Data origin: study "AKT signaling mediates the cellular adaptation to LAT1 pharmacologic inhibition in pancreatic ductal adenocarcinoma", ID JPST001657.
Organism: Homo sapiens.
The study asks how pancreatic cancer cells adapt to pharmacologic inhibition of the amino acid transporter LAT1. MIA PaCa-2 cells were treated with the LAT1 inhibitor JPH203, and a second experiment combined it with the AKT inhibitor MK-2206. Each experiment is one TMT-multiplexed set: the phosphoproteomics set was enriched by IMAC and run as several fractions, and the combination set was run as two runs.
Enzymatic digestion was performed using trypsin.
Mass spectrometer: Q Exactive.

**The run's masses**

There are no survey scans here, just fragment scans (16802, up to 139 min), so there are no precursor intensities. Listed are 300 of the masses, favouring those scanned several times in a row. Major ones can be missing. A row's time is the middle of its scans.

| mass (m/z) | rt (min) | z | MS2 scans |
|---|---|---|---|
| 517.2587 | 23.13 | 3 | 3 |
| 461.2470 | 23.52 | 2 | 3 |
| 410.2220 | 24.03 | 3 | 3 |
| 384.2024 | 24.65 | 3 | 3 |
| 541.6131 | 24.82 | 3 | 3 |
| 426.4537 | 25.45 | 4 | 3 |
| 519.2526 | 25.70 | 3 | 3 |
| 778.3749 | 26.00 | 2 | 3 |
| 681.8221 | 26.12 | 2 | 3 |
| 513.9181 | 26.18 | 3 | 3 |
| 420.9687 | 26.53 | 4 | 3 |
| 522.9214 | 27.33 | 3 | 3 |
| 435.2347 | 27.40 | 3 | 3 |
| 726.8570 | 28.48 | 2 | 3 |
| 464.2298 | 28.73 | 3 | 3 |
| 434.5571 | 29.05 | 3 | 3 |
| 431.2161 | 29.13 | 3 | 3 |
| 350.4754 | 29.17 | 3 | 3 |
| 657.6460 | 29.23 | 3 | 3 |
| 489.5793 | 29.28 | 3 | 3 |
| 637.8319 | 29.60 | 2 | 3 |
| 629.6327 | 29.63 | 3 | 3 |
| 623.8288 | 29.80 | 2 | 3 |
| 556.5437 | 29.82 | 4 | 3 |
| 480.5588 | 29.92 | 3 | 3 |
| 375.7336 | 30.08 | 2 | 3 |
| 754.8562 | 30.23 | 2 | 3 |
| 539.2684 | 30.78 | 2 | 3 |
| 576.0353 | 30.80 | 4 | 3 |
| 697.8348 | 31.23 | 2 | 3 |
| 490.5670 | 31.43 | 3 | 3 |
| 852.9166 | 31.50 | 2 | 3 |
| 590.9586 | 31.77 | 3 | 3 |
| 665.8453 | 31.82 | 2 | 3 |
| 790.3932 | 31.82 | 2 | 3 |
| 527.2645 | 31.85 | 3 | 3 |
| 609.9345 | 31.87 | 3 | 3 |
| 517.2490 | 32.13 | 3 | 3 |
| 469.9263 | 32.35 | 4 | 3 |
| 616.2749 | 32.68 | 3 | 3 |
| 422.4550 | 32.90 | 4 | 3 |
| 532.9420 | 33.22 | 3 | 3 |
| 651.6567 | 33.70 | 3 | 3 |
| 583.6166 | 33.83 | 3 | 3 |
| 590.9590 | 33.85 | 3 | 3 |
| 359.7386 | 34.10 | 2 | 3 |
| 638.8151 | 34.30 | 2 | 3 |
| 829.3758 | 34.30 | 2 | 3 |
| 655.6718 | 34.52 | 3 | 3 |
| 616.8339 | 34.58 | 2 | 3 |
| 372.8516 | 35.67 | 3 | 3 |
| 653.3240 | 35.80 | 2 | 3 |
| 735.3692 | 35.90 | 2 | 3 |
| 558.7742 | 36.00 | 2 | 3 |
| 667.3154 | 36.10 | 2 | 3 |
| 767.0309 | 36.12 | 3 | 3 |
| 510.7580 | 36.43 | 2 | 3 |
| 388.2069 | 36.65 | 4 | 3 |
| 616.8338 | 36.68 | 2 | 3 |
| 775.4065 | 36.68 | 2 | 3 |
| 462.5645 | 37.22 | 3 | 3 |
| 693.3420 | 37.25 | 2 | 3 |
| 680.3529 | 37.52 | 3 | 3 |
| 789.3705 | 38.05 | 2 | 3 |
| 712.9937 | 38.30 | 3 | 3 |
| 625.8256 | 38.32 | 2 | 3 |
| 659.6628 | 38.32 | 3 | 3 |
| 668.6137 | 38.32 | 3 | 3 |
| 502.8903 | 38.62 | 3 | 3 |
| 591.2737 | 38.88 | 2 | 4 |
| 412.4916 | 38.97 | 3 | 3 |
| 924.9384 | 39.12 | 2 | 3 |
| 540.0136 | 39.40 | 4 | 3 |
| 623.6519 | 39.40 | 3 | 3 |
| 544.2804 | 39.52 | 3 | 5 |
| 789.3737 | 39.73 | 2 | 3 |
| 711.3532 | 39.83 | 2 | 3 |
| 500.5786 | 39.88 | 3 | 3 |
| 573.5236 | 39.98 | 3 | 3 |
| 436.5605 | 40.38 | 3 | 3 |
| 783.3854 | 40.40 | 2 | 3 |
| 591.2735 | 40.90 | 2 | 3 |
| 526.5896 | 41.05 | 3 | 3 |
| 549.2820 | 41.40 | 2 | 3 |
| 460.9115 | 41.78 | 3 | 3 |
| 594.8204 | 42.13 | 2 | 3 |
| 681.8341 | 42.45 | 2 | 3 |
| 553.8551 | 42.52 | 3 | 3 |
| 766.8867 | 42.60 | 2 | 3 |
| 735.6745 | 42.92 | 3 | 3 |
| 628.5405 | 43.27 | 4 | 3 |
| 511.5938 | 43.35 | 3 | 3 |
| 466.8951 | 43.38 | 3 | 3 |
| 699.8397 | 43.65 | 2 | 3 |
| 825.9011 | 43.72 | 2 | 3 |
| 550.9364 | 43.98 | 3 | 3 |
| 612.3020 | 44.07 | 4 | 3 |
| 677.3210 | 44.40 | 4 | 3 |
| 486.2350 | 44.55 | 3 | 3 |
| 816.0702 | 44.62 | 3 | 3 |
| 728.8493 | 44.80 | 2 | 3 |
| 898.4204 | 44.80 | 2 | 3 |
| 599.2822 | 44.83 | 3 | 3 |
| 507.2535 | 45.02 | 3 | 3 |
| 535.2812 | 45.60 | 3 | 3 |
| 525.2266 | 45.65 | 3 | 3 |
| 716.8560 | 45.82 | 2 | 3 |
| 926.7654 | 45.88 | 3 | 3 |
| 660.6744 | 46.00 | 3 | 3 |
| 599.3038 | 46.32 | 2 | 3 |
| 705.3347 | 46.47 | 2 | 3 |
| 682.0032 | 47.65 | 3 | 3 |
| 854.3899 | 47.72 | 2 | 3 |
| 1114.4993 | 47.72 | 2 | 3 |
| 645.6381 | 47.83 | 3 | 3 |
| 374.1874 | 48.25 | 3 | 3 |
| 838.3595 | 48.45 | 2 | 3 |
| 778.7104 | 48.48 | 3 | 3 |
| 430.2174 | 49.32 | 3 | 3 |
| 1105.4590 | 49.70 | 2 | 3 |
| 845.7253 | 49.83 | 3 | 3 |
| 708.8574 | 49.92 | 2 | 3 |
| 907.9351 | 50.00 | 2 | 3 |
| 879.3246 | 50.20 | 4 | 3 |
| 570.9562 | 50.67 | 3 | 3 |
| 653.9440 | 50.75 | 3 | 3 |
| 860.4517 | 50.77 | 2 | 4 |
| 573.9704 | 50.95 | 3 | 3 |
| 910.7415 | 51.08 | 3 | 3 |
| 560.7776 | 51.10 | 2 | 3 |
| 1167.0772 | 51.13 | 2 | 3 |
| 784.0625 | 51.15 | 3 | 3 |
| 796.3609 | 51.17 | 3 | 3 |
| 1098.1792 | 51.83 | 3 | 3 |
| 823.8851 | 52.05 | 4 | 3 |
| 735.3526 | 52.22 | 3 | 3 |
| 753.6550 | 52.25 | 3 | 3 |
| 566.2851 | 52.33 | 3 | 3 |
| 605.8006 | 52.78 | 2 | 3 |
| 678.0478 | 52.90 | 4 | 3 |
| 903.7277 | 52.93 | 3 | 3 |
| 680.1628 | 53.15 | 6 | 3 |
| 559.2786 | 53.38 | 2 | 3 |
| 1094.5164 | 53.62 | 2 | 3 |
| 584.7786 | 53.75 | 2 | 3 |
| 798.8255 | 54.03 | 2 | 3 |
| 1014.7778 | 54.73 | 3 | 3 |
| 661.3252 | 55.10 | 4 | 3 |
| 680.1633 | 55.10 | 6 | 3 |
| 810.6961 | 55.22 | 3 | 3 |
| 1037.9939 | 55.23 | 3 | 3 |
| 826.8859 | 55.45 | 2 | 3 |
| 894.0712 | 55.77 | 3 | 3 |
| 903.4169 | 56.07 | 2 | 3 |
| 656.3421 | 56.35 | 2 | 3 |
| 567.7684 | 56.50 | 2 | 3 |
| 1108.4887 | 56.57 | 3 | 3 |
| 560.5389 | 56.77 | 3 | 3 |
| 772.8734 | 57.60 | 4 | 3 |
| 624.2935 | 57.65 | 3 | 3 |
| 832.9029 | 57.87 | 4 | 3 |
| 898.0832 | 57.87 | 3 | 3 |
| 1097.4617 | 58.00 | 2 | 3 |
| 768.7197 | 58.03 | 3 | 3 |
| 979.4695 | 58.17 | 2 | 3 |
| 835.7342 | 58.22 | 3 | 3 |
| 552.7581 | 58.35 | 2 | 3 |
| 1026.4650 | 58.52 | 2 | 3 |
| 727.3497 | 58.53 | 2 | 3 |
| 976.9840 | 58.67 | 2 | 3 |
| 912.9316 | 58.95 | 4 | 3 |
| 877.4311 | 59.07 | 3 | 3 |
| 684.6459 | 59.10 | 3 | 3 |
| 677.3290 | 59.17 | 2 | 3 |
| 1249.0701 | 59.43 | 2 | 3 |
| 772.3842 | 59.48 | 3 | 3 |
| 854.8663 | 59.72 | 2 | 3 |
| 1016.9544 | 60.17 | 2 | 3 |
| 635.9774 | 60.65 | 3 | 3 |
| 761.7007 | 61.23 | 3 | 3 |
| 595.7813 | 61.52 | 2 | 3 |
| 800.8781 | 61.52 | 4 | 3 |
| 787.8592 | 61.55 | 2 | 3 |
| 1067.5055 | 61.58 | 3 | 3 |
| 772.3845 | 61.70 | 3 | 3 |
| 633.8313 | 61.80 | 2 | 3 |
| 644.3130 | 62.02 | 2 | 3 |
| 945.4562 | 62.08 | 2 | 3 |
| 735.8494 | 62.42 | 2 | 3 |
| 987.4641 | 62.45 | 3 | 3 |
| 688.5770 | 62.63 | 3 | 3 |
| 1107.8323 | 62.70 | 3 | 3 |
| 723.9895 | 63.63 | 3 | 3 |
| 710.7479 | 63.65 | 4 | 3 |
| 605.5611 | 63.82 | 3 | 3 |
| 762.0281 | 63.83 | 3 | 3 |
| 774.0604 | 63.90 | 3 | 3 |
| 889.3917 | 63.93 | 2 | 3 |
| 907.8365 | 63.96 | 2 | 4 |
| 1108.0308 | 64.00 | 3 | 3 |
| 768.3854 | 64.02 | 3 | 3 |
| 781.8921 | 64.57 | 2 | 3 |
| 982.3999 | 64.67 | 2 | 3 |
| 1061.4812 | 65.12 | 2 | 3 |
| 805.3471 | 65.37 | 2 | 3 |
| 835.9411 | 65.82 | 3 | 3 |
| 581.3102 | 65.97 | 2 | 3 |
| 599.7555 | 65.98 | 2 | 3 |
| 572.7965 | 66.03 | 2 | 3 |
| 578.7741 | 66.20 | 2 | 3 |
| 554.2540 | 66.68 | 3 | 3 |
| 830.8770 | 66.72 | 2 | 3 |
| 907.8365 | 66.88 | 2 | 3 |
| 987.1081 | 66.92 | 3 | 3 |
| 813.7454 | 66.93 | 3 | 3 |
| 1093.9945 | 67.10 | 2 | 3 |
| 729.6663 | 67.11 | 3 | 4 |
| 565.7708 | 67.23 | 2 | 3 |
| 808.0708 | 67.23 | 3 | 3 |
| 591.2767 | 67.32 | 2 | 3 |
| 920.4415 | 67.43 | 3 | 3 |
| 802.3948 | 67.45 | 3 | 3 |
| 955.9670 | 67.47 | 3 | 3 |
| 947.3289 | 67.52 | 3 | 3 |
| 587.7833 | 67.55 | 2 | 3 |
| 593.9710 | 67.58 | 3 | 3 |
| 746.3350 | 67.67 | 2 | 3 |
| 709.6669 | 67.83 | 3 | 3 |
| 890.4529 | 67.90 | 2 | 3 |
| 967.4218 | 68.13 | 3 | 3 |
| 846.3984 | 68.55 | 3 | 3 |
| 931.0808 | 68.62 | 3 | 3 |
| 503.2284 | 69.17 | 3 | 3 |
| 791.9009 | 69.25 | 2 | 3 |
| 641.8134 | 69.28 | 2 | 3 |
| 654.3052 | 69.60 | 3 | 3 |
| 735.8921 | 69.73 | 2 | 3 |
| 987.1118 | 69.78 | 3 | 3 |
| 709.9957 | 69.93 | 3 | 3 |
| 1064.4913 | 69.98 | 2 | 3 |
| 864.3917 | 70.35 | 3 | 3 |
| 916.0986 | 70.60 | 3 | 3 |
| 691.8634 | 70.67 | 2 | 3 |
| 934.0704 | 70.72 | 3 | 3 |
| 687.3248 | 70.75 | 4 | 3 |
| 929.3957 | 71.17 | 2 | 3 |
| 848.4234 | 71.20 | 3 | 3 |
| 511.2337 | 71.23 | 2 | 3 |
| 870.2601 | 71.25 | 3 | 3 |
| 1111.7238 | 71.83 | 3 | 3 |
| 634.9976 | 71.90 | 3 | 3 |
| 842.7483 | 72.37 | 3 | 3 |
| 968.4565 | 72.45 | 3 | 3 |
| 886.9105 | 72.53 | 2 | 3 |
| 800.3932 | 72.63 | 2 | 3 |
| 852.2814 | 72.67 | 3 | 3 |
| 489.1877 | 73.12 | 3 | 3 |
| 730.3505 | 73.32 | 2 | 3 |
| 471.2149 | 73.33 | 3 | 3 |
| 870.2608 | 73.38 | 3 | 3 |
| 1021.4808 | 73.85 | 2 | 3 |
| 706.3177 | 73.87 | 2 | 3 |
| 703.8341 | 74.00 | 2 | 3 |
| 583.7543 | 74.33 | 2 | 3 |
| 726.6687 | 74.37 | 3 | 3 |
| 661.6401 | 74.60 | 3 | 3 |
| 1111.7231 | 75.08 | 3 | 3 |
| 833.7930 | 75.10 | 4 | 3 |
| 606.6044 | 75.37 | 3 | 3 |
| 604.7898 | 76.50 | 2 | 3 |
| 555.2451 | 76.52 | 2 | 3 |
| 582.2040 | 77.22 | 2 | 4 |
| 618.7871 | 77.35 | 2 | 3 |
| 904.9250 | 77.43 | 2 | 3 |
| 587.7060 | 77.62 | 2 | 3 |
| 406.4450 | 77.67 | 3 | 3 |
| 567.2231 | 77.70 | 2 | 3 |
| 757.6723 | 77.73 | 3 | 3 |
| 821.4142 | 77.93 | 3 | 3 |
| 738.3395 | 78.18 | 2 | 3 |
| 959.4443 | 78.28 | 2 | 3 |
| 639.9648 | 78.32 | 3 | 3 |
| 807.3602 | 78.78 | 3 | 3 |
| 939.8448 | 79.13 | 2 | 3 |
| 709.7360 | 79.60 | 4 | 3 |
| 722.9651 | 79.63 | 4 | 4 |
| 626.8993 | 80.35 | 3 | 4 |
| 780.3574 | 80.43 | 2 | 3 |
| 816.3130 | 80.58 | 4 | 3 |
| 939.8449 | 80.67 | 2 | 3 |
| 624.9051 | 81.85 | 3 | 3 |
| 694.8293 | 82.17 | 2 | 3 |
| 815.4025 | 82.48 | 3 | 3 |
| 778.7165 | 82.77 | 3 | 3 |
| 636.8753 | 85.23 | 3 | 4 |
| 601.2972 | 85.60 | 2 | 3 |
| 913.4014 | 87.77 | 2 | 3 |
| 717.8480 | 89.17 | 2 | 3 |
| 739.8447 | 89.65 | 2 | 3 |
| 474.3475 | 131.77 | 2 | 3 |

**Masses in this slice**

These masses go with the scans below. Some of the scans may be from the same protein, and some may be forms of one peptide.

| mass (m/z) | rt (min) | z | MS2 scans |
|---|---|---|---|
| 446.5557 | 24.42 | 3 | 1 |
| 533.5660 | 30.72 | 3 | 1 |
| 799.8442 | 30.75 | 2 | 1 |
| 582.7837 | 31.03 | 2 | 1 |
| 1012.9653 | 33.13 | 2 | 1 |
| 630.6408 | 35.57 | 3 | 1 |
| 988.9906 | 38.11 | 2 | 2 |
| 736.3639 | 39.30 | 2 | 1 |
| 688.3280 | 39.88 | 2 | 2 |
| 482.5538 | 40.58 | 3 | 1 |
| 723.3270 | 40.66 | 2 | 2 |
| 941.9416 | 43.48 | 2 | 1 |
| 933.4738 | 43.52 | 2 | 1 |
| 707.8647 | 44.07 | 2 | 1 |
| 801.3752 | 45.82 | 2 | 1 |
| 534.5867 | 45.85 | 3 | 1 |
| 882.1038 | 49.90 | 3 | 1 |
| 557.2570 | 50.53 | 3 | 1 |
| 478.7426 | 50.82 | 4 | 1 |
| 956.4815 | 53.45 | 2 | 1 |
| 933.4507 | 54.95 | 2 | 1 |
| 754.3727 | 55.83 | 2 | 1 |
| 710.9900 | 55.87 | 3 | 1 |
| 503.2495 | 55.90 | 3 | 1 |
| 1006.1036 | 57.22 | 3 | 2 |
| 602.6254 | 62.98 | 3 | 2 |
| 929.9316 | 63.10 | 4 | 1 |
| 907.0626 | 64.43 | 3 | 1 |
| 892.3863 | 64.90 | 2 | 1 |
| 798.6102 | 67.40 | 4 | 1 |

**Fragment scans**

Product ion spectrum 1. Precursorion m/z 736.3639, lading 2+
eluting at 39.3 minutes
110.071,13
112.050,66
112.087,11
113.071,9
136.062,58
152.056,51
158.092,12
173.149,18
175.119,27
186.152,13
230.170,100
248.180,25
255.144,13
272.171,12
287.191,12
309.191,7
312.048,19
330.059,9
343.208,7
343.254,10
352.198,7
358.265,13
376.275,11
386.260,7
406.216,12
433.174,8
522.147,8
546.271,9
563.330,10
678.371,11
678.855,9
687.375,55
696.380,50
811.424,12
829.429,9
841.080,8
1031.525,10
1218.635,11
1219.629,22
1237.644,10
Fragment ions:
175.119	y1+ +R
272.171	y2+ +P
563.330	y5+ +PPP
287.191	b1+ +(tmt)-G
386.260	b2+ +V
158.092	y1-NH3+
255.144	y2-NH3+
352.198	y3-NH3+
811.424	b8-H3PO4+
358.265	a2+
687.375	p-H3PO4++
112.087	immonium R-NH3
230.170	intact tag
Sequences that fit:
* (tmt)-GVGS(ph)GGQGPPPPR (more likely than not)
From: Protein PRRC2A (PRRC2A, P48634), if the peptide is right

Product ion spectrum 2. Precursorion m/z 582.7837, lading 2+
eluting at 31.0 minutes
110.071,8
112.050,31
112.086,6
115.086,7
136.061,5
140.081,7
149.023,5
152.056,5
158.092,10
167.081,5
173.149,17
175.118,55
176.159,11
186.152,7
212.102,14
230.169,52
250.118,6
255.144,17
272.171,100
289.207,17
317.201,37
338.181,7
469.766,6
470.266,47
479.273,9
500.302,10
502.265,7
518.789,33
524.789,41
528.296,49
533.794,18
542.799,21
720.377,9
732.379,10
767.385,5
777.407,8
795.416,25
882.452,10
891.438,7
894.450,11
Fragment ions:
175.118	y1+ +R
272.171	y2+ +P
317.201	b1+ +(tmt)-S
528.296	b3+ +PN
158.092	y1-NH3+
255.144	y2-NH3+
795.416	b6-H3PO4+
289.207	a1+
500.302	a3+
533.794	p-H3PO4++
212.102	int PN
112.086	immonium R-NH3
230.169	intact tag
Sequences that fit:
* (tmt)-SPNPST(ph)PR (highly likely)
* (tmt)-SPNPS(ph)TPR (less likely)
Positional isomers that this scan does not fully resolve.
From: Ribosomal L1 domain-containing protein 1 (RSL1D1, O76021)

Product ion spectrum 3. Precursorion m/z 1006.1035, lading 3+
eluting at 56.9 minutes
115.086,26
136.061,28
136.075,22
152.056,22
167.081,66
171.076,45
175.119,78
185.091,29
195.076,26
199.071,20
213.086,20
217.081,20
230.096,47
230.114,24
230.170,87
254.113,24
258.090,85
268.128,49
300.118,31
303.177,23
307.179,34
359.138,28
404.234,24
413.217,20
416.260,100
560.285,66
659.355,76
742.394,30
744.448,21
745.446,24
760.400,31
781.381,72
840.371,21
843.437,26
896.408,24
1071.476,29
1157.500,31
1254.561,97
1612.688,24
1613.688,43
Fragment ions:
175.119	y1+ +R
303.177	y2+ +Q
416.260	y3+ +L
781.381	y6+ +YSD
896.408	y7+ +D
1157.500	y10+ +SSS
1254.561	y11+ +P
1612.688	y14+ +PC(cam)T
404.234	b2+ +(tmt)-SS
560.285	b4-H3PO4+
659.355	b5-H3PO4+
760.400	b6-H3PO4+
840.371	b6-H2O+
167.081	int PS-H2O
185.091	int PS
199.071	int SE-H2O
217.081	int SE
230.096	int PC(cam)-CO
230.114	int TQ
258.090	int PC(cam)
359.138	int PC(cam)T
136.075	immonium Y
230.170	intact tag
1613.688	y14+ isotope
Sequences that fit:
* (tmt)-SSSS(ph)VTTSETQPC(cam)TPSSSDYSDLQR (about even)
* (tmt)-SSS(ph)SVTTSETQPC(cam)TPSSSDYSDLQR (about even)
Positional isomers that this scan does not fully resolve.
From: Vasodilator-stimulated phosphoprotein (VASP, P50552)

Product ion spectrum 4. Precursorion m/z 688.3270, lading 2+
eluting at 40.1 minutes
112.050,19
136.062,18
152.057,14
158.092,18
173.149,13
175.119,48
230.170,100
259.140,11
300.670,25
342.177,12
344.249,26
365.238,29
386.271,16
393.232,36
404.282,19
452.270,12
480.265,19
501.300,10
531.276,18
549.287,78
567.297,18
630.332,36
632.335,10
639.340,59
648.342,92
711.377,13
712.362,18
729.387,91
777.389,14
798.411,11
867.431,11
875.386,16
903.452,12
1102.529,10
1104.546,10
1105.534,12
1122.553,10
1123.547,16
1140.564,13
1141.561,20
Fragment ions:
175.119	y1+ +R
632.335	y6+
729.387	y7+ +P
393.232	b1+ +(tmt)-Y
480.265	b2+ +S
158.092	y1-NH3+
259.140	y2-NH3+
711.377	y7-H2O+
712.362	y7-NH3+
798.411	y8-H3PO4+
549.287	b3-H3PO4+
365.238	a1+
452.270	a2+
639.340	p-H3PO4++
230.170	intact tag
Sequences that fit:
* (tmt)-YSS(ph)PPASTTR (almost certain)
From: Retinoblastoma-like protein 2 (RBL2, Q08999)

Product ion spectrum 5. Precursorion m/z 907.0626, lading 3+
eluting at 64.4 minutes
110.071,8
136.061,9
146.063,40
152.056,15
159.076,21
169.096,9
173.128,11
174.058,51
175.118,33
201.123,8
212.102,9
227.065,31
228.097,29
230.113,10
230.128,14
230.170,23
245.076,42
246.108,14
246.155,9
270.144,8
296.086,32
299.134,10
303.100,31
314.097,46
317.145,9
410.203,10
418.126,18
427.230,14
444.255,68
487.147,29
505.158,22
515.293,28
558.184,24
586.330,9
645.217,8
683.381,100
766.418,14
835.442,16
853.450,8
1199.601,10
Fragment ions:
175.118	y1+ +R
246.155	y2+ +A
444.255	y4+ +PT
515.293	y5+ +A
586.330	y6+ +A
683.381	y7+ +P
174.058	b1+ +(ac)-M
303.100	b2+ +E
418.126	b3+ +D
505.158	b4+ +S
427.230	y4-NH3+
766.418	y8-H3PO4+
853.450	y9-H3PO4+
1199.601	y13-H3PO4+
487.147	b4-H2O+
558.184	b5-H2O+
645.217	b6-H2O+
146.063	a1+
159.076	int SA
169.096	int PA
173.128	int SL-CO
201.123	int SL
212.102	int ASA-H2O
227.065	int ED-H2O
228.097	int SAS-H2O
230.113	int ASA
245.076	int ED
246.108	int SAS
270.144	int APT
317.145	int SASA
Sequences that fit:
* (ac)-MEDSASASLSSAAATGTSTST(ph)PAAPTAR (highly likely)
From: Ribosomal L1 domain-containing protein 1 (RSL1D1, O76021)

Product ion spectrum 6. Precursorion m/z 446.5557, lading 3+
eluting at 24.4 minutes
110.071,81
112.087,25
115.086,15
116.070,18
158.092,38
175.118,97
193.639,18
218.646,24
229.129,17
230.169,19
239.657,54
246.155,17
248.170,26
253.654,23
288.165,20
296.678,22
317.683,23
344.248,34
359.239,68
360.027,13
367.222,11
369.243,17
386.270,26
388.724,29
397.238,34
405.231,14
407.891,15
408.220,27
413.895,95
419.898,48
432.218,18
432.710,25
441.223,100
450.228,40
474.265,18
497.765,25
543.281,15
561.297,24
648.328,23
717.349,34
Fragment ions:
175.118	y1+ +R
246.155	y2+ +A
359.239	y3+ +L
474.265	y4+ +D
561.297	y5+ +S
648.328	y6+ +S
386.270	b1+ +(tmt)-R
193.639	b1++
158.092	y1-NH3+
229.129	y2-NH3+
543.281	y5-H2O+
717.349	y7-H3PO4+
253.654	b2-NH3++
296.678	b3-H3PO4++
441.223	b6-H3PO4++
497.765	b7-H3PO4++
413.895	p-H3PO4+++
110.071	immonium H
112.087	immonium R-NH3
230.169	intact tag
Sequences that fit:
* (tmt)-RHS(ph)SSDLAR (almost certain)
From: Arf-GAP with Rho-GAP domain, ANK repeat and PH domain-containing protein 3 (ARAP3, Q8WWN8)

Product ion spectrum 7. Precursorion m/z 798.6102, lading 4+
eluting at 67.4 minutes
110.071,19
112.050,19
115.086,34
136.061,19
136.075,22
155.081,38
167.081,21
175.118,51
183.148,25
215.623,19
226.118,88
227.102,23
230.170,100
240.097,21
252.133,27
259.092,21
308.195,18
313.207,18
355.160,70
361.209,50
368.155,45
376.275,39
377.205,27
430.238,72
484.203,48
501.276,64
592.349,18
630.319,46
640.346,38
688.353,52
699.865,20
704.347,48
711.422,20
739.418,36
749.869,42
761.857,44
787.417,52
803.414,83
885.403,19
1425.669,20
Fragment ions:
175.118	y1+ +R
430.238	y4+ +PTG
215.623	y4++
501.276	y5+ +A
630.319	y6+ +E
377.205	b1+ +(tmt)-M(ox)
704.347	b4+ +PET
803.414	b5+ +V
885.403	y9-H3PO4+
1425.669	y14-H3PO4+
761.857	y15-H3PO4++
640.346	b4-CH4SO+
739.418	b5-CH4SO+
252.133	int PGP
308.195	int PPL
355.160	int PQE
484.203	int PQEE
230.170	intact tag
Sequences that fit:
* (tmt)-M(ox)PETVPQEEMPGPPLNSES(ph)GEEAPTGR (highly likely)
From: DNA-directed RNA polymerase I subunit RPA34 (POLR1G, O15446)

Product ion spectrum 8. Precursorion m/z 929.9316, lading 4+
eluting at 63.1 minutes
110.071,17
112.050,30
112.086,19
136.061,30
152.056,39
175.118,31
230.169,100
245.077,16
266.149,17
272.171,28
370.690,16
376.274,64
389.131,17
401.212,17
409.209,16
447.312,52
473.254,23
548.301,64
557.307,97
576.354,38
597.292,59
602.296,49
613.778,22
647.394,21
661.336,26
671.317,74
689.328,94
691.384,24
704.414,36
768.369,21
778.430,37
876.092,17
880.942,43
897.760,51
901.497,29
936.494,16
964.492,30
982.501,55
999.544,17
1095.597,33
Fragment ions:
376.274	y1+ +K(tmt)
447.312	y2+ +A
576.354	y3+ +E
647.394	y4+ +A
704.414	y5+ +G
597.292	y9++
473.254	b3+ +(tmt)-GEG
602.296	b4+ +E
689.328	b5+ +S
982.501	b8+ +PPV
901.497	y7-H3PO4+
1095.597	y9-H3PO4+
548.301	y9-H3PO4++
671.317	b5-H2O+
768.369	b6-H2O+
964.492	b8-H2O+
661.336	a5+
245.077	int DE
266.149	int PAP
230.169	intact tag
Sequences that fit:
* (tmt)-GEGESPPVNGTDEAAGATGDAIEPAPPS(ph)QGAEAK(tmt) at M+1 (highly likely)
From: MARCKS-related protein (MARCKSL1, P49006)

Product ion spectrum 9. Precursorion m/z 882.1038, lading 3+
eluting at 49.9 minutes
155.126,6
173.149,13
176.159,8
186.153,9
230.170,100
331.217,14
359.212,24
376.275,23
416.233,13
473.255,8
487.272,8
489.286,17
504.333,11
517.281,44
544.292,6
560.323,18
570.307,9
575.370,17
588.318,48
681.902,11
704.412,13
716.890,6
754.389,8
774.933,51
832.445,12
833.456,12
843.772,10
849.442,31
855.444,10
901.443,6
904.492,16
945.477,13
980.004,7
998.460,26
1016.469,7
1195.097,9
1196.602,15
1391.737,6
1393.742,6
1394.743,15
Fragment ions:
376.275	y1+ +K(tmt)
504.333	y2+ +Q
575.370	y3+ +A
704.412	y4+ +E
833.456	y5+ +E
904.492	y6+ +A
681.902	y8++ +TK(tmt)
774.933	y10++ +GE
832.445	y11++ +N(deam)
359.212	b1+ +(tmt)-E
416.233	b2+ +G
517.281	b3+ +T
588.318	b4+ +A
980.004	y14-H3PO4++
570.307	b4-H2O+
754.389	b6-H3PO4+
998.460	b8-H3PO4+
331.217	a1+
489.286	a3+
560.323	a4+
849.442	p-H3PO4+++
230.170	intact tag
Sequences that fit:
* (tmt)-EGTAPS(ph)EN(deam)GETK(tmt)AEEAQK(tmt) (highly likely)
From: High mobility group nucleosome-binding domain-containing protein 3 (HMGN3, Q15651)

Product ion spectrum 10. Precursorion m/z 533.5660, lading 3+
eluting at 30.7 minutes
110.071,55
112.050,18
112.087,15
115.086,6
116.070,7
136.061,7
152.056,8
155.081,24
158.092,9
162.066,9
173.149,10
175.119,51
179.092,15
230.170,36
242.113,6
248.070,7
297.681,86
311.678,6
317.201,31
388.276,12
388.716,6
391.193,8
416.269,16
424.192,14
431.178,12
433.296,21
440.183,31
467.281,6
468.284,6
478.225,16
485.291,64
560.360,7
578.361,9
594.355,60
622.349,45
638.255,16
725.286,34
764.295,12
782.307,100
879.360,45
Fragment ions:
175.119	y1+ +R
391.193	y3+ +SE
478.225	y4+ +S
638.255	y5+ +C(cam)
725.286	y6+ +S
782.307	y7+ +G
879.360	y8+ +P
440.183	y8++
317.201	b1+ +(tmt)-S
416.269	b2+ +V
158.092	y1-NH3+
764.295	y7-H2O+
431.178	y8-H2O++
485.291	b3-H3PO4+
622.349	b4-H3PO4+
311.678	b4-H3PO4++
388.716	b6-H3PO4++
388.276	a2+
155.081	int PG
242.113	int PGS
248.070	int SC(cam)
110.071	immonium H
112.087	immonium R-NH3
230.170	intact tag
Sequences that fit:
* (tmt)-SVS(ph)HPGSC(cam)SSER (almost certain)
From: Pleckstrin homology domain-containing family A member 3 (PLEKHA3, Q9HB20)

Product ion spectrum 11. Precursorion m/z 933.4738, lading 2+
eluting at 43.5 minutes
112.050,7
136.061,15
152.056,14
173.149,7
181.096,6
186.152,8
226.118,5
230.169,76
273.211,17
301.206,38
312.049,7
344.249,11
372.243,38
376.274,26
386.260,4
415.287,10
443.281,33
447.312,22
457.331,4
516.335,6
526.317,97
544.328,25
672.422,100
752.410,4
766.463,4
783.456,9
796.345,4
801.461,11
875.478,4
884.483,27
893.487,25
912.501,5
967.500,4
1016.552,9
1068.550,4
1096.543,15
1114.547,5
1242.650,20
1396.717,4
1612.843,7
Fragment ions:
376.274	y1+ +K(tmt)
447.312	y2+ +A
672.422	y4+ +PQ
801.461	y5+ +E
1016.552	y7+ +SQ
1242.650	y9+ +PE
301.206	b1+ +(tmt)-A
372.243	b2+ +A
443.281	b3+ +A
783.456	y5-H2O+
912.501	y6-NH3+
1396.717	y11-H3PO4+
526.317	b4-H3PO4+
752.410	b6-H3PO4+
967.500	b8-H3PO4+
1096.543	b9-H3PO4+
273.211	a1+
344.249	a2+
415.287	a3+
884.483	p-H3PO4++
226.118	int PQ
230.169	intact tag
Sequences that fit:
* (tmt)-AAAT(ph)PESQEPQAK(tmt) (almost certain)
From: MARCKS-related protein (MARCKSL1, P49006)

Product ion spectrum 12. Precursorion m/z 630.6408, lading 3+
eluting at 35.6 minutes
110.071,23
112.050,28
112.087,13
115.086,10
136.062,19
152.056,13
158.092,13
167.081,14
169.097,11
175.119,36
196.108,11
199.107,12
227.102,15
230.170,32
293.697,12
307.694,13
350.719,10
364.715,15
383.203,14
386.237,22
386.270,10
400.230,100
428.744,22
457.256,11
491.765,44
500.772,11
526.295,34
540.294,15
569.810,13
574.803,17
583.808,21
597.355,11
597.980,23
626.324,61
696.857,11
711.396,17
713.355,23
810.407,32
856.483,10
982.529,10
Fragment ions:
175.119	y1+ +R
400.230	y4+ +PAG
626.324	y6+ +PE
713.355	y7+ +S
810.407	y8+ +P
386.270	b1+ +(tmt)-R
307.694	b3++ +VE
364.715	b4++ +N
856.483	b6+ +AG
428.744	b6++
457.256	b7++ +G
158.092	y1-NH3+
383.203	y4-NH3+
597.355	b3-NH3+
711.396	b4-NH3+
982.529	b8-H3PO4+
491.765	b8-H3PO4++
540.294	b9-H3PO4++
583.808	b10-H3PO4++
696.857	b12-H3PO4++
597.980	p-H3PO4+++
169.097	int PA
199.107	int PE-CO
227.102	int PE
112.087	immonium R-NH3
230.170	intact tag
Sequences that fit:
* (tmt)-RVENAGGS(ph)PSPEPAGR (almost certain)
From: Radical S-adenosyl methionine domain-containing protein 1, mitochondrial (RSAD1, Q9HA92)

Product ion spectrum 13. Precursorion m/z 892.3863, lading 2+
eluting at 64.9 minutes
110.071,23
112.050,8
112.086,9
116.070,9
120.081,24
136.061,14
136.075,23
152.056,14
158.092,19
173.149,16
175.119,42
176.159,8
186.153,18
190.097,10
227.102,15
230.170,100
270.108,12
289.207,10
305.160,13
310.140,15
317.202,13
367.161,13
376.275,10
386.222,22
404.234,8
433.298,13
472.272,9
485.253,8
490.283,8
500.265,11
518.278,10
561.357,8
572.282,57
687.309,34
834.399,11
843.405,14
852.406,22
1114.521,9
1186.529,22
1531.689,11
Fragment ions:
175.119	y1+ +R
485.253	y3+ +YF
572.282	y4+ +S
687.309	y5+ +D
317.202	b1+ +(tmt)-S
404.234	b2+ +S
518.278	b3+ +N
158.092	y1-NH3+
305.160	y2-NH3+
386.222	b2-H2O+
500.265	b3-H2O+
1114.521	b9-H3PO4+
289.207	a1+
490.283	a3+
843.405	p-H3PO4++
112.086	immonium R-NH3
120.081	immonium F
136.075	immonium Y
230.170	intact tag
Sequences that fit:
* (tmt)-SSNPS(ph)ISDDSYFR (about even)
* (tmt)-SSNPSIS(ph)DDSYFR (less likely)
Positional isomers that this scan does not fully resolve.
From: SURP and G-patch domain-containing protein 2 (SUGP2, Q8IX01)

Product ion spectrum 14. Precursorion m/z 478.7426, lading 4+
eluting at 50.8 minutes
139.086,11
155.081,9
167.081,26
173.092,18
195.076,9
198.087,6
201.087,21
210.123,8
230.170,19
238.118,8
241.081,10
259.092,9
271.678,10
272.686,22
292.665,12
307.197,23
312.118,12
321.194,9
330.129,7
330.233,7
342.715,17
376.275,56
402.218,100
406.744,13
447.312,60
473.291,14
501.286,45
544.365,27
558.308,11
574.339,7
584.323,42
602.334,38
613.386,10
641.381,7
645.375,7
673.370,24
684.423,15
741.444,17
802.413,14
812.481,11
Fragment ions:
376.275	y1+ +K(tmt)
447.312	y2+ +A
544.365	y3+ +P
272.686	y3++
402.218	b2+ +(tmt)-GD
501.286	b3+ +V
602.334	b4+ +T
673.370	b5+ +A
802.413	b6+ +E
613.386	y4-H3PO4+
307.197	y4-H3PO4++
684.423	y5-H3PO4+
342.715	y5-H3PO4++
741.444	y6-H3PO4+
812.481	y7-H3PO4+
406.744	y7-H3PO4++
584.323	b4-H2O+
473.291	a3+
574.339	a4+
645.375	a5+
155.081	int TA-H2O
173.092	int TA
201.087	int AE
241.081	int EE-H2O
259.092	int EE
312.118	int AEE-H2O
330.129	int AEE
230.170	intact tag
Sequences that fit:
* (tmt)-GDVTAEEAAGAS(ph)PAK(tmt) (almost certain)
From: MARCKS-related protein (MARCKSL1, P49006)

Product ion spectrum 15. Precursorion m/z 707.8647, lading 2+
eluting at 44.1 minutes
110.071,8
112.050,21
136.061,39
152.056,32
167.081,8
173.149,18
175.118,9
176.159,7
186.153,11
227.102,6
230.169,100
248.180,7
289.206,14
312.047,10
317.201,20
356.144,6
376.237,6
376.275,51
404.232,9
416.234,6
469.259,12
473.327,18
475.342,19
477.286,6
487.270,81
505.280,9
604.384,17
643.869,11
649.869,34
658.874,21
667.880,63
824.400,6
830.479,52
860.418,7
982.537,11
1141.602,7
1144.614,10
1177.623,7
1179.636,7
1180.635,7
Fragment ions:
376.275	y1+ +K(tmt)
475.342	y2+ +V
604.384	y3+ +E
830.479	y5+ +PE
317.201	b1+ +(tmt)-S
404.232	b2+ +S
487.270	b3-H3PO4+
289.206	a1+
376.237	a2+
658.874	p-H3PO4++
356.144	int PEE
230.169	intact tag
Sequences that fit:
* (tmt)-SST(ph)PEEVK(tmt) (almost certain)
From: Cofilin-1 (CFL1, P23528)

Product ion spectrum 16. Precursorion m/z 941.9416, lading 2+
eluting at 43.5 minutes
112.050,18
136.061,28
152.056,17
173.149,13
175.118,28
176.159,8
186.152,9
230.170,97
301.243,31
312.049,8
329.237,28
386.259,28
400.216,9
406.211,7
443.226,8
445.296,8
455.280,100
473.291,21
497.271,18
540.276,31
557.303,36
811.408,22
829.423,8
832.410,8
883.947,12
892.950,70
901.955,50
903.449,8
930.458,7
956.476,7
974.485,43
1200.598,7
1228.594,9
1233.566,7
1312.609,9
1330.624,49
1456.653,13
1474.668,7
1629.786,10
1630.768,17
Fragment ions:
175.118	y1+ +R
557.303	y5+
832.410	y8+ +SST
903.449	y9+ +A
974.485	y10+ +A
1233.566	y13+ +SGD
1330.624	y14+ +P
329.237	b1+ +(tmt)-V
386.259	b2+ +G
443.226	y4-NH3+
540.276	y5-NH3+
956.476	y10-H2O+
1312.609	y14-H2O+
1456.653	y16-H3PO4+
455.280	b3-H3PO4+
811.408	b7-H3PO4+
1228.594	b12-H3PO4+
301.243	a1+
892.950	p-H3PO4++
230.170	intact tag
Sequences that fit:
* (tmt)-VGS(ph)PSGDAASSTPPSTR (almost certain)
From: DNA-directed DNA/RNA polymerase mu (POLM, Q9NP87)

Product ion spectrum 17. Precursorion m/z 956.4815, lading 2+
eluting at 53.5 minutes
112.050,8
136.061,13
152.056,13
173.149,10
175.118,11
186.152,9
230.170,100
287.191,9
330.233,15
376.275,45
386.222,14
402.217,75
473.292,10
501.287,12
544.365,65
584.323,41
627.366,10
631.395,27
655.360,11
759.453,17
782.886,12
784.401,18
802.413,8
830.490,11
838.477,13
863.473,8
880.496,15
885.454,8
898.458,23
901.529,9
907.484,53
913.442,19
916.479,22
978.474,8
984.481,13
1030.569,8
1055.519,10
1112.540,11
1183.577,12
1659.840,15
The same neutral mass as scan 14, at another charge, but 3 min later. A modification may sit on another residue here, which would move the fragments between the two sites. The peaks in common include scan 14's b2+, b3+, y1+ and y3+.
Fragment ions:
376.275	y1+ +K(tmt)
544.365	y3+ +PA
631.395	y4+ +S
759.453	y6+ +GA
830.490	y7+ +A
901.529	y8+ +A
1030.569	y9+ +E
287.191	b1+ +(tmt)-G
402.217	b2+ +D
501.287	b3+ +V
584.323	b4-H3PO4+
655.360	b5-H3PO4+
784.401	b6-H3PO4+
913.442	b7-H3PO4+
984.481	b8-H3PO4+
1055.519	b9-H3PO4+
1112.540	b10-H3PO4+
1183.577	b11-H3PO4+
473.292	a3+
907.484	p-H3PO4++
230.170	intact tag
Sequences that fit:
* (tmt)-GDVT(ph)AEEAAGASPAK(tmt) (almost certain)
From: MARCKS-related protein (MARCKSL1, P49006)

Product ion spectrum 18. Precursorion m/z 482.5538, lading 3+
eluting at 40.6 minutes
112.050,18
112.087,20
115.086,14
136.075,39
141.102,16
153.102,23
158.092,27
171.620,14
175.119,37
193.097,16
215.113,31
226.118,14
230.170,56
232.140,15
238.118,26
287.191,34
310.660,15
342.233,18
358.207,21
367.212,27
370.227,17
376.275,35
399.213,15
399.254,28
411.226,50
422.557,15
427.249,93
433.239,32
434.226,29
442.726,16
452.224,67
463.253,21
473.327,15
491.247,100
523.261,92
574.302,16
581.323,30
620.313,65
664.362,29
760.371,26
Fragment ions:
175.119	y1+ +R
232.140	y2+ +G
452.224	y4+ +GY
523.261	y5+ +A
620.313	y6+ +P
310.660	y6++
287.191	b1+ +(tmt)-G
434.226	b2+ +M(ox)
491.247	b3+ +G
158.092	y1-NH3+
215.113	y2-NH3+
760.371	y8-H3PO4+
370.227	b2-CH4SO+
427.249	b3-CH4SO+
581.323	b5-CH4SO+
463.253	a3+
226.118	int PAG
112.087	immonium R-NH3
136.075	immonium Y
230.170	intact tag
Sequences that fit:
* (tmt)-GM(ox)GPGT(ph)PAGYGR (almost certain)
From: Splicing factor, proline- and glutamine-rich (SFPQ, P23246)

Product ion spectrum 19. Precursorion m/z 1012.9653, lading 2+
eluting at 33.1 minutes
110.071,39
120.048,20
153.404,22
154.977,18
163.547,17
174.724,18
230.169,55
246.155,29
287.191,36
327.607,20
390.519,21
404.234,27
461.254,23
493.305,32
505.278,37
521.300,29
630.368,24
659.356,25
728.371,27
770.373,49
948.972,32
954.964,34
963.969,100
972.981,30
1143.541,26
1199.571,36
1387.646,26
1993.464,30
Fragment ions:
1199.571	y12+
404.234	b2+ +(tmt)-SS
505.278	b3+ +T
659.356	b5+ +PG
728.371	b6-H3PO4+
963.969	p-H3PO4++
110.071	immonium H
230.169	intact tag
Sequences that fit:
* (tmt)-SSTPGS(ph)PTHVSSGSNASR (about even)
From: HUWE1-associated protein modifying stress responses 1 (HAPSTR1, Q14CZ0), if the peptide is right

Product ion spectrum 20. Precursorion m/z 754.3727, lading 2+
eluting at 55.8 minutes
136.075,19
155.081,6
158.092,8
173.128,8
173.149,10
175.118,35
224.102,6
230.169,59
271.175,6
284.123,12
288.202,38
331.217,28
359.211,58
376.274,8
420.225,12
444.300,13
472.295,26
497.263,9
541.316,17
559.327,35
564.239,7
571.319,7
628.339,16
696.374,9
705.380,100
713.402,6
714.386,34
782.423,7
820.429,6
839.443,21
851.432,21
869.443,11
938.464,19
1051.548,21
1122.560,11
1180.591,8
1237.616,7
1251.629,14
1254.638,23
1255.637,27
Fragment ions:
175.118	y1+ +R
288.202	y2+ +I
571.319	y5+ +PGE
628.339	y6+ +G
359.211	b1+ +(tmt)-E
472.295	b2+ +I
559.327	b3+ +S
713.402	b5+ +PG
158.092	y1-NH3+
271.175	y2-NH3+
851.432	y9-H3PO4+
938.464	y10-H3PO4+
1051.548	y11-H3PO4+
541.316	b3-H2O+
782.423	b6-H3PO4+
839.443	b7-H3PO4+
1122.560	b10-H3PO4+
331.217	a1+
444.300	a2+
705.380	p-H3PO4++
155.081	int PG
284.123	int PGE
230.169	intact tag
Sequences that fit:
* (tmt)-EISPGS(ph)GPGEIR (almost certain)
From: Band 4.1-like protein 2 (EPB41L2, O43491)

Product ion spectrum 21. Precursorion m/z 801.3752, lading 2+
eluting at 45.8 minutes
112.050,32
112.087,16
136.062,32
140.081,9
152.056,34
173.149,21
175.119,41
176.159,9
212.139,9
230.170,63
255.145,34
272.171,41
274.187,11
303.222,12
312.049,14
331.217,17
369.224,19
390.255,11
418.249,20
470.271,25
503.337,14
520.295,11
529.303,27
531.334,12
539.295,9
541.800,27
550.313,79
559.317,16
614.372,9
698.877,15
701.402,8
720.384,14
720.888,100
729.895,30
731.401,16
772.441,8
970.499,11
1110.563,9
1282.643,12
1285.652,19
Fragment ions:
175.119	y1+ +R
272.171	y2+ +P
470.271	y4+ +PT
331.217	b1+ +(tmt)-T
418.249	b2+ +S
531.334	b3+ +L
255.145	y2-NH3+
539.295	y5-H3PO4+
614.372	b4-CH4SO+
701.402	b5-CH4SO+
772.441	b6-CH4SO+
303.222	a1+
390.255	a2+
503.337	a3+
112.087	immonium R-NH3
230.170	intact tag
Sequences that fit:
* (tmt)-TSLM(ox)SAES(ph)PTPR (highly likely)
From: Presenilin-2 (PSEN2, P49810)

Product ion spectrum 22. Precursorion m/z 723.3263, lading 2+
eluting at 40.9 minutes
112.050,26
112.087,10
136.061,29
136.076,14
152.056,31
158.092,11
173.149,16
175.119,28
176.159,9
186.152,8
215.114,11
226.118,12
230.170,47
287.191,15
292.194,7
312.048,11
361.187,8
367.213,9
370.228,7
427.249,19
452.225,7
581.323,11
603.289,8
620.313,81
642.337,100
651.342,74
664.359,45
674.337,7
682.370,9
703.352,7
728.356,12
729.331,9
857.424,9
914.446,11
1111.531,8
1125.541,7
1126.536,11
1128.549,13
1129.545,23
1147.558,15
The same neutral mass as scan 18, in a different charge state and at about the same time. Recurring here: scan 18's b1+, y1+, y4+ and y6+.
Fragment ions:
175.119	y1+ +R
452.225	y4+ +GYG
620.313	y6+ +PA
287.191	b1+ +(tmt)-G
158.092	y1-NH3+
215.114	y2-NH3+
603.289	y6-NH3+
703.352	y7-H3PO4+
857.424	y9-H3PO4+
914.446	y10-H3PO4+
370.228	b2-CH4SO+
427.249	b3-CH4SO+
581.323	b5-CH4SO+
728.356	b6-H3PO4+
674.337	p-H3PO4++
226.118	int PAG
112.087	immonium R-NH3
136.076	immonium Y
230.170	intact tag
Sequences that fit:
* (tmt)-GM(ox)GPGT(ph)PAGYGR (almost certain)
From: Splicing factor, proline- and glutamine-rich (SFPQ, P23246)

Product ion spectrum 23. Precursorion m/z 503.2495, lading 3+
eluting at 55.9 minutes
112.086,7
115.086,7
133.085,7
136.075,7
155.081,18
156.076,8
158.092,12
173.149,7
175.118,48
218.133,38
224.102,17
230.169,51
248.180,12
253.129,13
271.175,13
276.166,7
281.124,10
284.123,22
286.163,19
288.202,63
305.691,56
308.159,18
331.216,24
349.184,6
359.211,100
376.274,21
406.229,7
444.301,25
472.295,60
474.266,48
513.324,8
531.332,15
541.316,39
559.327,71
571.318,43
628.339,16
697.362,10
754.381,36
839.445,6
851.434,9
Same neutral mass as scan 20, at another charge and at about the same time. Shared peaks include scan 20's b1+, b2+, b3+, y1+, y2+, y5+ and y6+.
Fragment ions:
175.118	y1+ +R
288.202	y2+ +I
474.266	y4+ +GE
571.318	y5+ +P
286.163	y5++
628.339	y6+ +G
359.211	b1+ +(tmt)-E
472.295	b2+ +I
559.327	b3+ +S
158.092	y1-NH3+
271.175	y2-NH3+
697.362	y7-H3PO4+
349.184	y7-H3PO4++
754.381	y8-H3PO4+
851.434	y9-H3PO4+
541.316	b3-H2O+
839.445	b7-H3PO4+
331.216	a1+
444.301	a2+
531.332	a3+
155.081	int PG
284.123	int PGE
112.086	immonium R-NH3
230.169	intact tag
Sequences that fit:
* (tmt)-EISPGS(ph)GPGEIR (almost certain)
From: Band 4.1-like protein 2 (EPB41L2, O43491)

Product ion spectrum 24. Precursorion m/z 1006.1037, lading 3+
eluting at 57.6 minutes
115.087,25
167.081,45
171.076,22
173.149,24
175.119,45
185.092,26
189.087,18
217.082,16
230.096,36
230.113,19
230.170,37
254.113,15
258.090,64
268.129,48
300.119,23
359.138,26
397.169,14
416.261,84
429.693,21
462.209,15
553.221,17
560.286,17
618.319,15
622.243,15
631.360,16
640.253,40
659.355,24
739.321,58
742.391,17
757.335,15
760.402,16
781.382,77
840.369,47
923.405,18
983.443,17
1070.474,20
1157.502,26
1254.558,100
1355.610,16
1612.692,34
Fragment ions:
175.119	y1+ +R
416.261	y3+ +LQ
618.319	y5+ +SD
781.382	y6+ +Y
983.443	y8+ +SD
1070.474	y9+ +S
1157.502	y10+ +S
1254.558	y11+ +P
1355.610	y12+ +T
1612.692	y14+ +PC(cam)
397.169	b1+ +(tmt)-S(ph)
757.335	b5+
553.221	b3-H2O+
560.286	b4-H3PO4+
640.253	b4-H2O+
659.355	b5-H3PO4+
739.321	b5-H2O+
760.402	b6-H3PO4+
840.369	b6-H2O+
167.081	int PS-H2O
171.076	int TS-H2O
185.092	int PS
189.087	int TS
217.082	int SE
230.096	int PC(cam)-CO
230.113	int TQ
258.090	int PC(cam)
359.138	int PC(cam)T
230.170	intact tag
Sequences that fit:
* (tmt)-S(ph)SSSVTTSETQPC(cam)TPSSSDYSDLQR (more likely than not)
* (tmt)-SS(ph)SSVTTSETQPC(cam)TPSSSDYSDLQR (less likely)
Positional isomers that this scan does not fully resolve.
From: Vasodilator-stimulated phosphoprotein (VASP, P50552)

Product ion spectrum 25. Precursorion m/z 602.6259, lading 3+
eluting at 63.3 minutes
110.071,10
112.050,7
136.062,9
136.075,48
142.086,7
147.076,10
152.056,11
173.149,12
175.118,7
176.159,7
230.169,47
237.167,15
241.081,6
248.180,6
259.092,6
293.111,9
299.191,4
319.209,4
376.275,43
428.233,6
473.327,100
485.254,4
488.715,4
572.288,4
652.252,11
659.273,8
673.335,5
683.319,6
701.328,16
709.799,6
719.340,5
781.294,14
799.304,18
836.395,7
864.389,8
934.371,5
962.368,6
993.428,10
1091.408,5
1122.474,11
Fragment ions:
376.275	y1+ +K(tmt)
473.327	y2+ +P
237.167	y2++
799.304	b5+
962.368	b6+ +Y
1091.408	b7+ +E
428.233	b2-H3PO4+
485.254	b3-H3PO4+
572.288	b4-H3PO4+
652.252	b4-H2O+
701.328	b5-H3PO4+
781.294	b5-H2O+
864.389	b6-H3PO4+
993.428	b7-H3PO4+
1122.474	b8-H3PO4+
934.371	a6+
241.081	int EE-H2O
259.092	int EE
293.111	int EY
136.075	immonium Y
230.169	intact tag
Sequences that fit:
* (tmt)-S(ph)EGSEYEEIPK(tmt) (about even)
* (tmt)-S(ph)EGSEYEELPK(tmt) (about even)
I/L variants: identical fragment masses.
From: Protein PRRC2A (PRRC2A, P48634) (or a close relative)

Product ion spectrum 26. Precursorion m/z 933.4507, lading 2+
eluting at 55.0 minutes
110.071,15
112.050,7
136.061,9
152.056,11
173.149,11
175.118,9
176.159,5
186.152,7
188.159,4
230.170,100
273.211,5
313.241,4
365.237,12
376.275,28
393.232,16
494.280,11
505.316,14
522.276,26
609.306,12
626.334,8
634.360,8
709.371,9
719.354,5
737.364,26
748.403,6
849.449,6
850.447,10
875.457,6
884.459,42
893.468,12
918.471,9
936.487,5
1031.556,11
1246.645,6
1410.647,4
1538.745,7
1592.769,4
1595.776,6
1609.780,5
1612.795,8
Fragment ions:
376.275	y1+ +K(tmt)
505.316	y2+ +E
634.360	y3+ +E
748.403	y4+ +N
849.449	y5+ +T
393.232	b1+ +(tmt)-Y
522.276	b2+ +E
609.306	b3+ +S
737.364	b4+ +Q
850.447	b5+ +L
918.471	y6-H3PO4+
1031.556	y7-H3PO4+
1246.645	y9-H3PO4+
719.354	b4-H2O+
365.237	a1+
494.280	a2+
709.371	a4+
884.459	p-H3PO4++
230.170	intact tag
Sequences that fit:
* (tmt)-YESQLS(ph)TNEEK(tmt) (highly likely)
From: Zinc transporter ZIP6 (SLC39A6, Q13433)

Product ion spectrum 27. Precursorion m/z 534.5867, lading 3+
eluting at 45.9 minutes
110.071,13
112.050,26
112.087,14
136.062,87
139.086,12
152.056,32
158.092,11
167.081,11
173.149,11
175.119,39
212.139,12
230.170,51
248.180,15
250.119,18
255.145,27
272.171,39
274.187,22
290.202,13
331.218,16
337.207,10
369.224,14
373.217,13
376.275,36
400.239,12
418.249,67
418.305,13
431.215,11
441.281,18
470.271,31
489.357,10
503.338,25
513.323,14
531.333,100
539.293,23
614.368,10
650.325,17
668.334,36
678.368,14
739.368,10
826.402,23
Same neutral mass as scan 21, in a different charge state and at about the same time. Shared peaks include that scan's b1+, b2+, b3+, y1+, y2+ and y4+.
Fragment ions:
175.119	y1+ +R
272.171	y2+ +P
373.217	y3+ +T
470.271	y4+ +P
331.218	b1+ +(tmt)-T
418.249	b2+ +S
531.333	b3+ +L
678.368	b4+ +M(ox)
158.092	y1-NH3+
255.145	y2-NH3+
539.293	y5-H3PO4+
668.334	y6-H3PO4+
739.368	y7-H3PO4+
826.402	y8-H3PO4+
400.239	b2-H2O+
513.323	b3-H2O+
614.368	b4-CH4SO+
503.338	a3+
112.087	immonium R-NH3
230.170	intact tag
Sequences that fit:
* (tmt)-TSLM(ox)SAES(ph)PTPR (almost certain)
From: Presenilin-2 (PSEN2, P49810)

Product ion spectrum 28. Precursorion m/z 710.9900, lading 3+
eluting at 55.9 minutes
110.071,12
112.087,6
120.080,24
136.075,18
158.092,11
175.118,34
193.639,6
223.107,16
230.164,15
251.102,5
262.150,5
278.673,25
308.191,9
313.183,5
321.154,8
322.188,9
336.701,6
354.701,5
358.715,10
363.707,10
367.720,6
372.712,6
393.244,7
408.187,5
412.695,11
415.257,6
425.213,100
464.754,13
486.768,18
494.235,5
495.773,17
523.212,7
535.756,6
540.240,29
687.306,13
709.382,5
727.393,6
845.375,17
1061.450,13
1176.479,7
Fragment ions:
175.118	y1+ +R
425.213	y3+ +SY
193.639	b1++ +(tmt)-R
535.756	b7++
158.092	y1-NH3+
321.154	y2-NH3+
408.187	y3-NH3+
278.673	b3-H3PO4++
322.188	b4-H3PO4++
372.712	b5-H3PO4++
412.695	b5-H2O++
486.768	b7-H3PO4++
223.107	int SY-CO
251.102	int SY
112.087	immonium R-NH3
120.080	immonium F
136.075	immonium Y
Sequences that fit:
* (tmt)-RTS(ph)STLDSEGTFNSYR at M+1 (less likely)
* (tmt)-RTSSTLDSEGT(ph)FN(deam)SYR (less likely)
* (tmt)-RT(ph)SSTLDSEGTFNSYR at M+1 (less likely)
From: TBC1 domain family member 5 (TBC1D5, Q92609), if the peptide is right

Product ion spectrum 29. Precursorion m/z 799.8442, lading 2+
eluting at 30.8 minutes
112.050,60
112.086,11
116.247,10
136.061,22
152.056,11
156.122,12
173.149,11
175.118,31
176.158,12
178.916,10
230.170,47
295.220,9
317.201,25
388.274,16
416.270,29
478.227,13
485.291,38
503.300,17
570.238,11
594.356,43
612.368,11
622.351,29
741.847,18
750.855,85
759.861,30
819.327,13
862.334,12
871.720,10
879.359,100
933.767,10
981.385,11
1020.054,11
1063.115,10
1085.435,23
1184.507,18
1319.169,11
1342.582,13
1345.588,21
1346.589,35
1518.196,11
Same neutral mass as scan 10, at another charge and at about the same time. Recurring here: scan 10's b1+, b2+, y1+, y4+ and y8+.
Fragment ions:
175.118	y1+ +R
478.227	y4+ +SSE
879.359	y8+
317.201	b1+ +(tmt)-S
416.270	b2+ +V
862.334	y8-NH3+
1085.435	y10-H3PO4+
1184.507	y11-H3PO4+
485.291	b3-H3PO4+
622.351	b4-H3PO4+
388.274	a2+
750.855	p-H3PO4++
112.086	immonium R-NH3
230.170	intact tag
Sequences that fit:
* (tmt)-SVS(ph)HPGSC(cam)SSER (almost certain)
From: Pleckstrin homology domain-containing family A member 3 (PLEKHA3, Q9HB20)

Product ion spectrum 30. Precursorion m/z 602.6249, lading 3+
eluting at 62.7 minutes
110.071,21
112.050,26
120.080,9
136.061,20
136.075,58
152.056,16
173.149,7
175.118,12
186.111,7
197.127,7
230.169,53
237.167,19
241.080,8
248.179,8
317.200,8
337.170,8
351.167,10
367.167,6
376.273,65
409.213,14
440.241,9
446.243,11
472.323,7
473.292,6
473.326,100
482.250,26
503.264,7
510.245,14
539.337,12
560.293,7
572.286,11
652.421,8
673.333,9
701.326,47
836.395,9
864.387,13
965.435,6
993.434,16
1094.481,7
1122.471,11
Fragment ions:
376.273	y1+ +K(tmt)
473.326	y2+ +P
237.167	y2++
317.200	b1+ +(tmt)-S
446.243	b2+ +E
503.264	b3+ +G
560.293	y7-NH3++
572.286	b4-H3PO4+
701.326	b5-H3PO4+
864.387	b6-H3PO4+
993.434	b7-H3PO4+
1122.471	b8-H3PO4+
136.075	immonium Y
230.169	intact tag
Sequences that fit:
* (tmt)-SEGS(ph)EYEEIPK(tmt) (about even)
* (tmt)-SEGS(ph)EYEELPK(tmt) (about even)
I/L variants: identical fragment masses.
From: Protein PRRC2A (PRRC2A, P48634) (or a close relative)

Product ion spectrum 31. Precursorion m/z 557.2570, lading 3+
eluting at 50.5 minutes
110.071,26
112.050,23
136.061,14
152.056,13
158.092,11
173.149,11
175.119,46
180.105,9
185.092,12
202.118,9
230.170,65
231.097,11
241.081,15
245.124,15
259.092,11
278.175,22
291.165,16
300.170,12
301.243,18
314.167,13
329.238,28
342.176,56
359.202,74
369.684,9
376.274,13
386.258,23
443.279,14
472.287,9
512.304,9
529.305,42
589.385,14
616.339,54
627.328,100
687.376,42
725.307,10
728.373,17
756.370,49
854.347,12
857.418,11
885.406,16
Fragment ions:
175.119	y1+ +R
359.202	y3+ +PS
180.105	y3++
472.287	y4+ +I
529.305	y5+ +G
616.339	y6+ +S
687.376	y7+ +A
329.238	b1+ +(tmt)-V
386.258	b2+ +G
443.279	b3+ +G
725.307	b5+ +S(ph)D
854.347	b6+ +E
158.092	y1-NH3+
245.124	y2-NH3+
342.176	y3-NH3+
512.304	b4-H3PO4+
627.328	b5-H3PO4+
756.370	b6-H3PO4+
885.406	b7-H3PO4+
301.243	a1+
185.092	int PS
231.097	int EE-CO
241.081	int EE-H2O
259.092	int EE
230.170	intact tag
Sequences that fit:
* (tmt)-VGGS(ph)DEEASGIPSR (almost certain)
From: Suppressor of SWI4 1 homolog (PPAN, Q9NQ55)

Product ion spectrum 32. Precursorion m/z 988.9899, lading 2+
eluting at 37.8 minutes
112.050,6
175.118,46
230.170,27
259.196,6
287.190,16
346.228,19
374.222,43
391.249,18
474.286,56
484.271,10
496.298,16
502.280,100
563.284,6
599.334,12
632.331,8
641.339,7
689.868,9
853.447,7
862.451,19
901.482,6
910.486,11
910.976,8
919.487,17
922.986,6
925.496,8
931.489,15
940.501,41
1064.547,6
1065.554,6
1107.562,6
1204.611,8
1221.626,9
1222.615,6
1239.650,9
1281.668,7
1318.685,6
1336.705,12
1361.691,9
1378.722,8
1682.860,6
Fragment ions:
175.118	y1+ +R
287.190	b1+ +(tmt)-G
374.222	b2+ +S
502.280	b3+ +Q
599.334	b4+ +P
1064.547	b9+
484.271	b3-H2O+
259.196	a1+
346.228	a2+
474.286	a3+
563.284	int PPPAAE
230.170	intact tag
1065.554	b9+ isotope
Sequences that fit:
* (tmt)-GSQPPPAAESQSS(ph)LRR (about even)
* (tmt)-GSQPPPAAESQS(ph)SLRR (less likely)
* (tmt)-GSQPPPAAES(ph)QSSLRR (less likely)
Positional isomers that this scan does not fully resolve.
From: Band 4.1-like protein 2 (EPB41L2, O43491)

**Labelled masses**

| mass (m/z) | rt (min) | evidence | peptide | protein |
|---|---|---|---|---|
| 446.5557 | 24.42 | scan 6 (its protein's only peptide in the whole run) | (tmt)-RHS(ph)SSDLAR | ARAP3 (rests on one peptide) |
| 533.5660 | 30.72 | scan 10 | (tmt)-SVS(ph)HPGSC(cam)SSER | PLEKHA3 |
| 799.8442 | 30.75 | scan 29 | (tmt)-SVS(ph)HPGSC(cam)SSER | PLEKHA3 |
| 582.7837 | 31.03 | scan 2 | (tmt)-SPNPST(ph)PR (site uncertain) | RSL1D1 |
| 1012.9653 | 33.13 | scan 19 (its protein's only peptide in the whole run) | (tmt)-SSTPGS(ph)PTHVSSGSNASR (uncertain) | HAPSTR1, if the peptide is right (rests on one peptide) |
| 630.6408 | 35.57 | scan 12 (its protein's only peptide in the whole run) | (tmt)-RVENAGGS(ph)PSPEPAGR | RSAD1 (rests on one peptide) |
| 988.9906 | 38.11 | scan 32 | (tmt)-GSQPPPAAESQSS(ph)LRR (site uncertain) | EPB41L2 |
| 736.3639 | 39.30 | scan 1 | (tmt)-GVGS(ph)GGQGPPPPR (uncertain) | PRRC2A, if the peptide is right |
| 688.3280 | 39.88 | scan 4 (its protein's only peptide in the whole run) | (tmt)-YSS(ph)PPASTTR | RBL2 (rests on one peptide) |
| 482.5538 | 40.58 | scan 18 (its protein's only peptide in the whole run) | (tmt)-GM(ox)GPGT(ph)PAGYGR | SFPQ (rests on one peptide) |
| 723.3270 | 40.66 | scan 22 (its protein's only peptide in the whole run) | (tmt)-GM(ox)GPGT(ph)PAGYGR | SFPQ (rests on one peptide) |
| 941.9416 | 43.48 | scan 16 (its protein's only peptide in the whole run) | (tmt)-VGS(ph)PSGDAASSTPPSTR | POLM (rests on one peptide) |
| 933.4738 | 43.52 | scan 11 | (tmt)-AAAT(ph)PESQEPQAK(tmt) | MARCKSL1 |
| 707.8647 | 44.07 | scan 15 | (tmt)-SST(ph)PEEVK(tmt) | CFL1 |
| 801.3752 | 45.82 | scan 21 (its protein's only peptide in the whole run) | (tmt)-TSLM(ox)SAES(ph)PTPR | PSEN2 (rests on one peptide) |
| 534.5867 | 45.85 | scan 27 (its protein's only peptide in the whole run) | (tmt)-TSLM(ox)SAES(ph)PTPR | PSEN2 (rests on one peptide) |
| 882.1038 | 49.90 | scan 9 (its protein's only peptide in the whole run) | (tmt)-EGTAPS(ph)EN(deam)GETK(tmt)AEEAQK(tmt) | HMGN3 (rests on one peptide) |
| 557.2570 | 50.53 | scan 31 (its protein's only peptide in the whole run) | (tmt)-VGGS(ph)DEEASGIPSR | PPAN (rests on one peptide) |
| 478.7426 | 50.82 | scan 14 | (tmt)-GDVTAEEAAGAS(ph)PAK(tmt) | MARCKSL1 |
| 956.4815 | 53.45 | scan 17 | (tmt)-GDVT(ph)AEEAAGASPAK(tmt) | MARCKSL1 |
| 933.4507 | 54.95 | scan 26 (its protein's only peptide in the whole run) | (tmt)-YESQLS(ph)TNEEK(tmt) | SLC39A6 (rests on one peptide) |
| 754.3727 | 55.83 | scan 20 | (tmt)-EISPGS(ph)GPGEIR | EPB41L2 |
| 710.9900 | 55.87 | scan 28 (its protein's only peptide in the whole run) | (tmt)-RTS(ph)STLDSEGTFNSYR at M+1 (only a guess) | TBC1D5, if the peptide is right (rests on one peptide) |
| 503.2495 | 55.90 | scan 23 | (tmt)-EISPGS(ph)GPGEIR | EPB41L2 |
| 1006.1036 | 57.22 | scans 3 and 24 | (tmt)-S(ph)SSSVTTSETQPC(cam)TPSSSDYSDLQR (site uncertain) | VASP |
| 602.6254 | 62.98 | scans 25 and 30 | (tmt)-SEGS(ph)EYEEIPK(tmt) (I or L uncertain) | PRRC2A (or a close relative) |
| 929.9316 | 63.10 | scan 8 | (tmt)-GEGESPPVNGTDEAAGATGDAIEPAPPS(ph)QGAEAK(tmt) at M+1 | MARCKSL1 |
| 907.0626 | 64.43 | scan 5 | (ac)-MEDSASASLSSAAATGTSTST(ph)PAAPTAR | RSL1D1 |
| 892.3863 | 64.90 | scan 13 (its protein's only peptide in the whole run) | (tmt)-SSNPS(ph)ISDDSYFR (site uncertain) | SUGP2 (rests on one peptide) |
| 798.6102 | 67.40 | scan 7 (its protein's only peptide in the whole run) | (tmt)-M(ox)PETVPQEEMPGPPLNSES(ph)GEEAPTGR | POLR1G (rests on one peptide) |

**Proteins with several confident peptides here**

- Scans 2 and 5: 2 peptides of Ribosomal L1 domain-containing protein 1 (RSL1D1, O76021). These scans cover residues 1-28 and 396-403 of its 490 residues.
- Scans 8, 11, 14 and 17: 3 peptides of MARCKS-related protein (MARCKSL1, P49006). These scans cover residues 11-25, 44-77 and 145-157 of its 195 residues.
- Scans 20, 23 and 32: 2 peptides of Band 4.1-like protein 2 (EPB41L2, O43491). These scans cover residues 46-61 and 713-724 of its 1005 residues.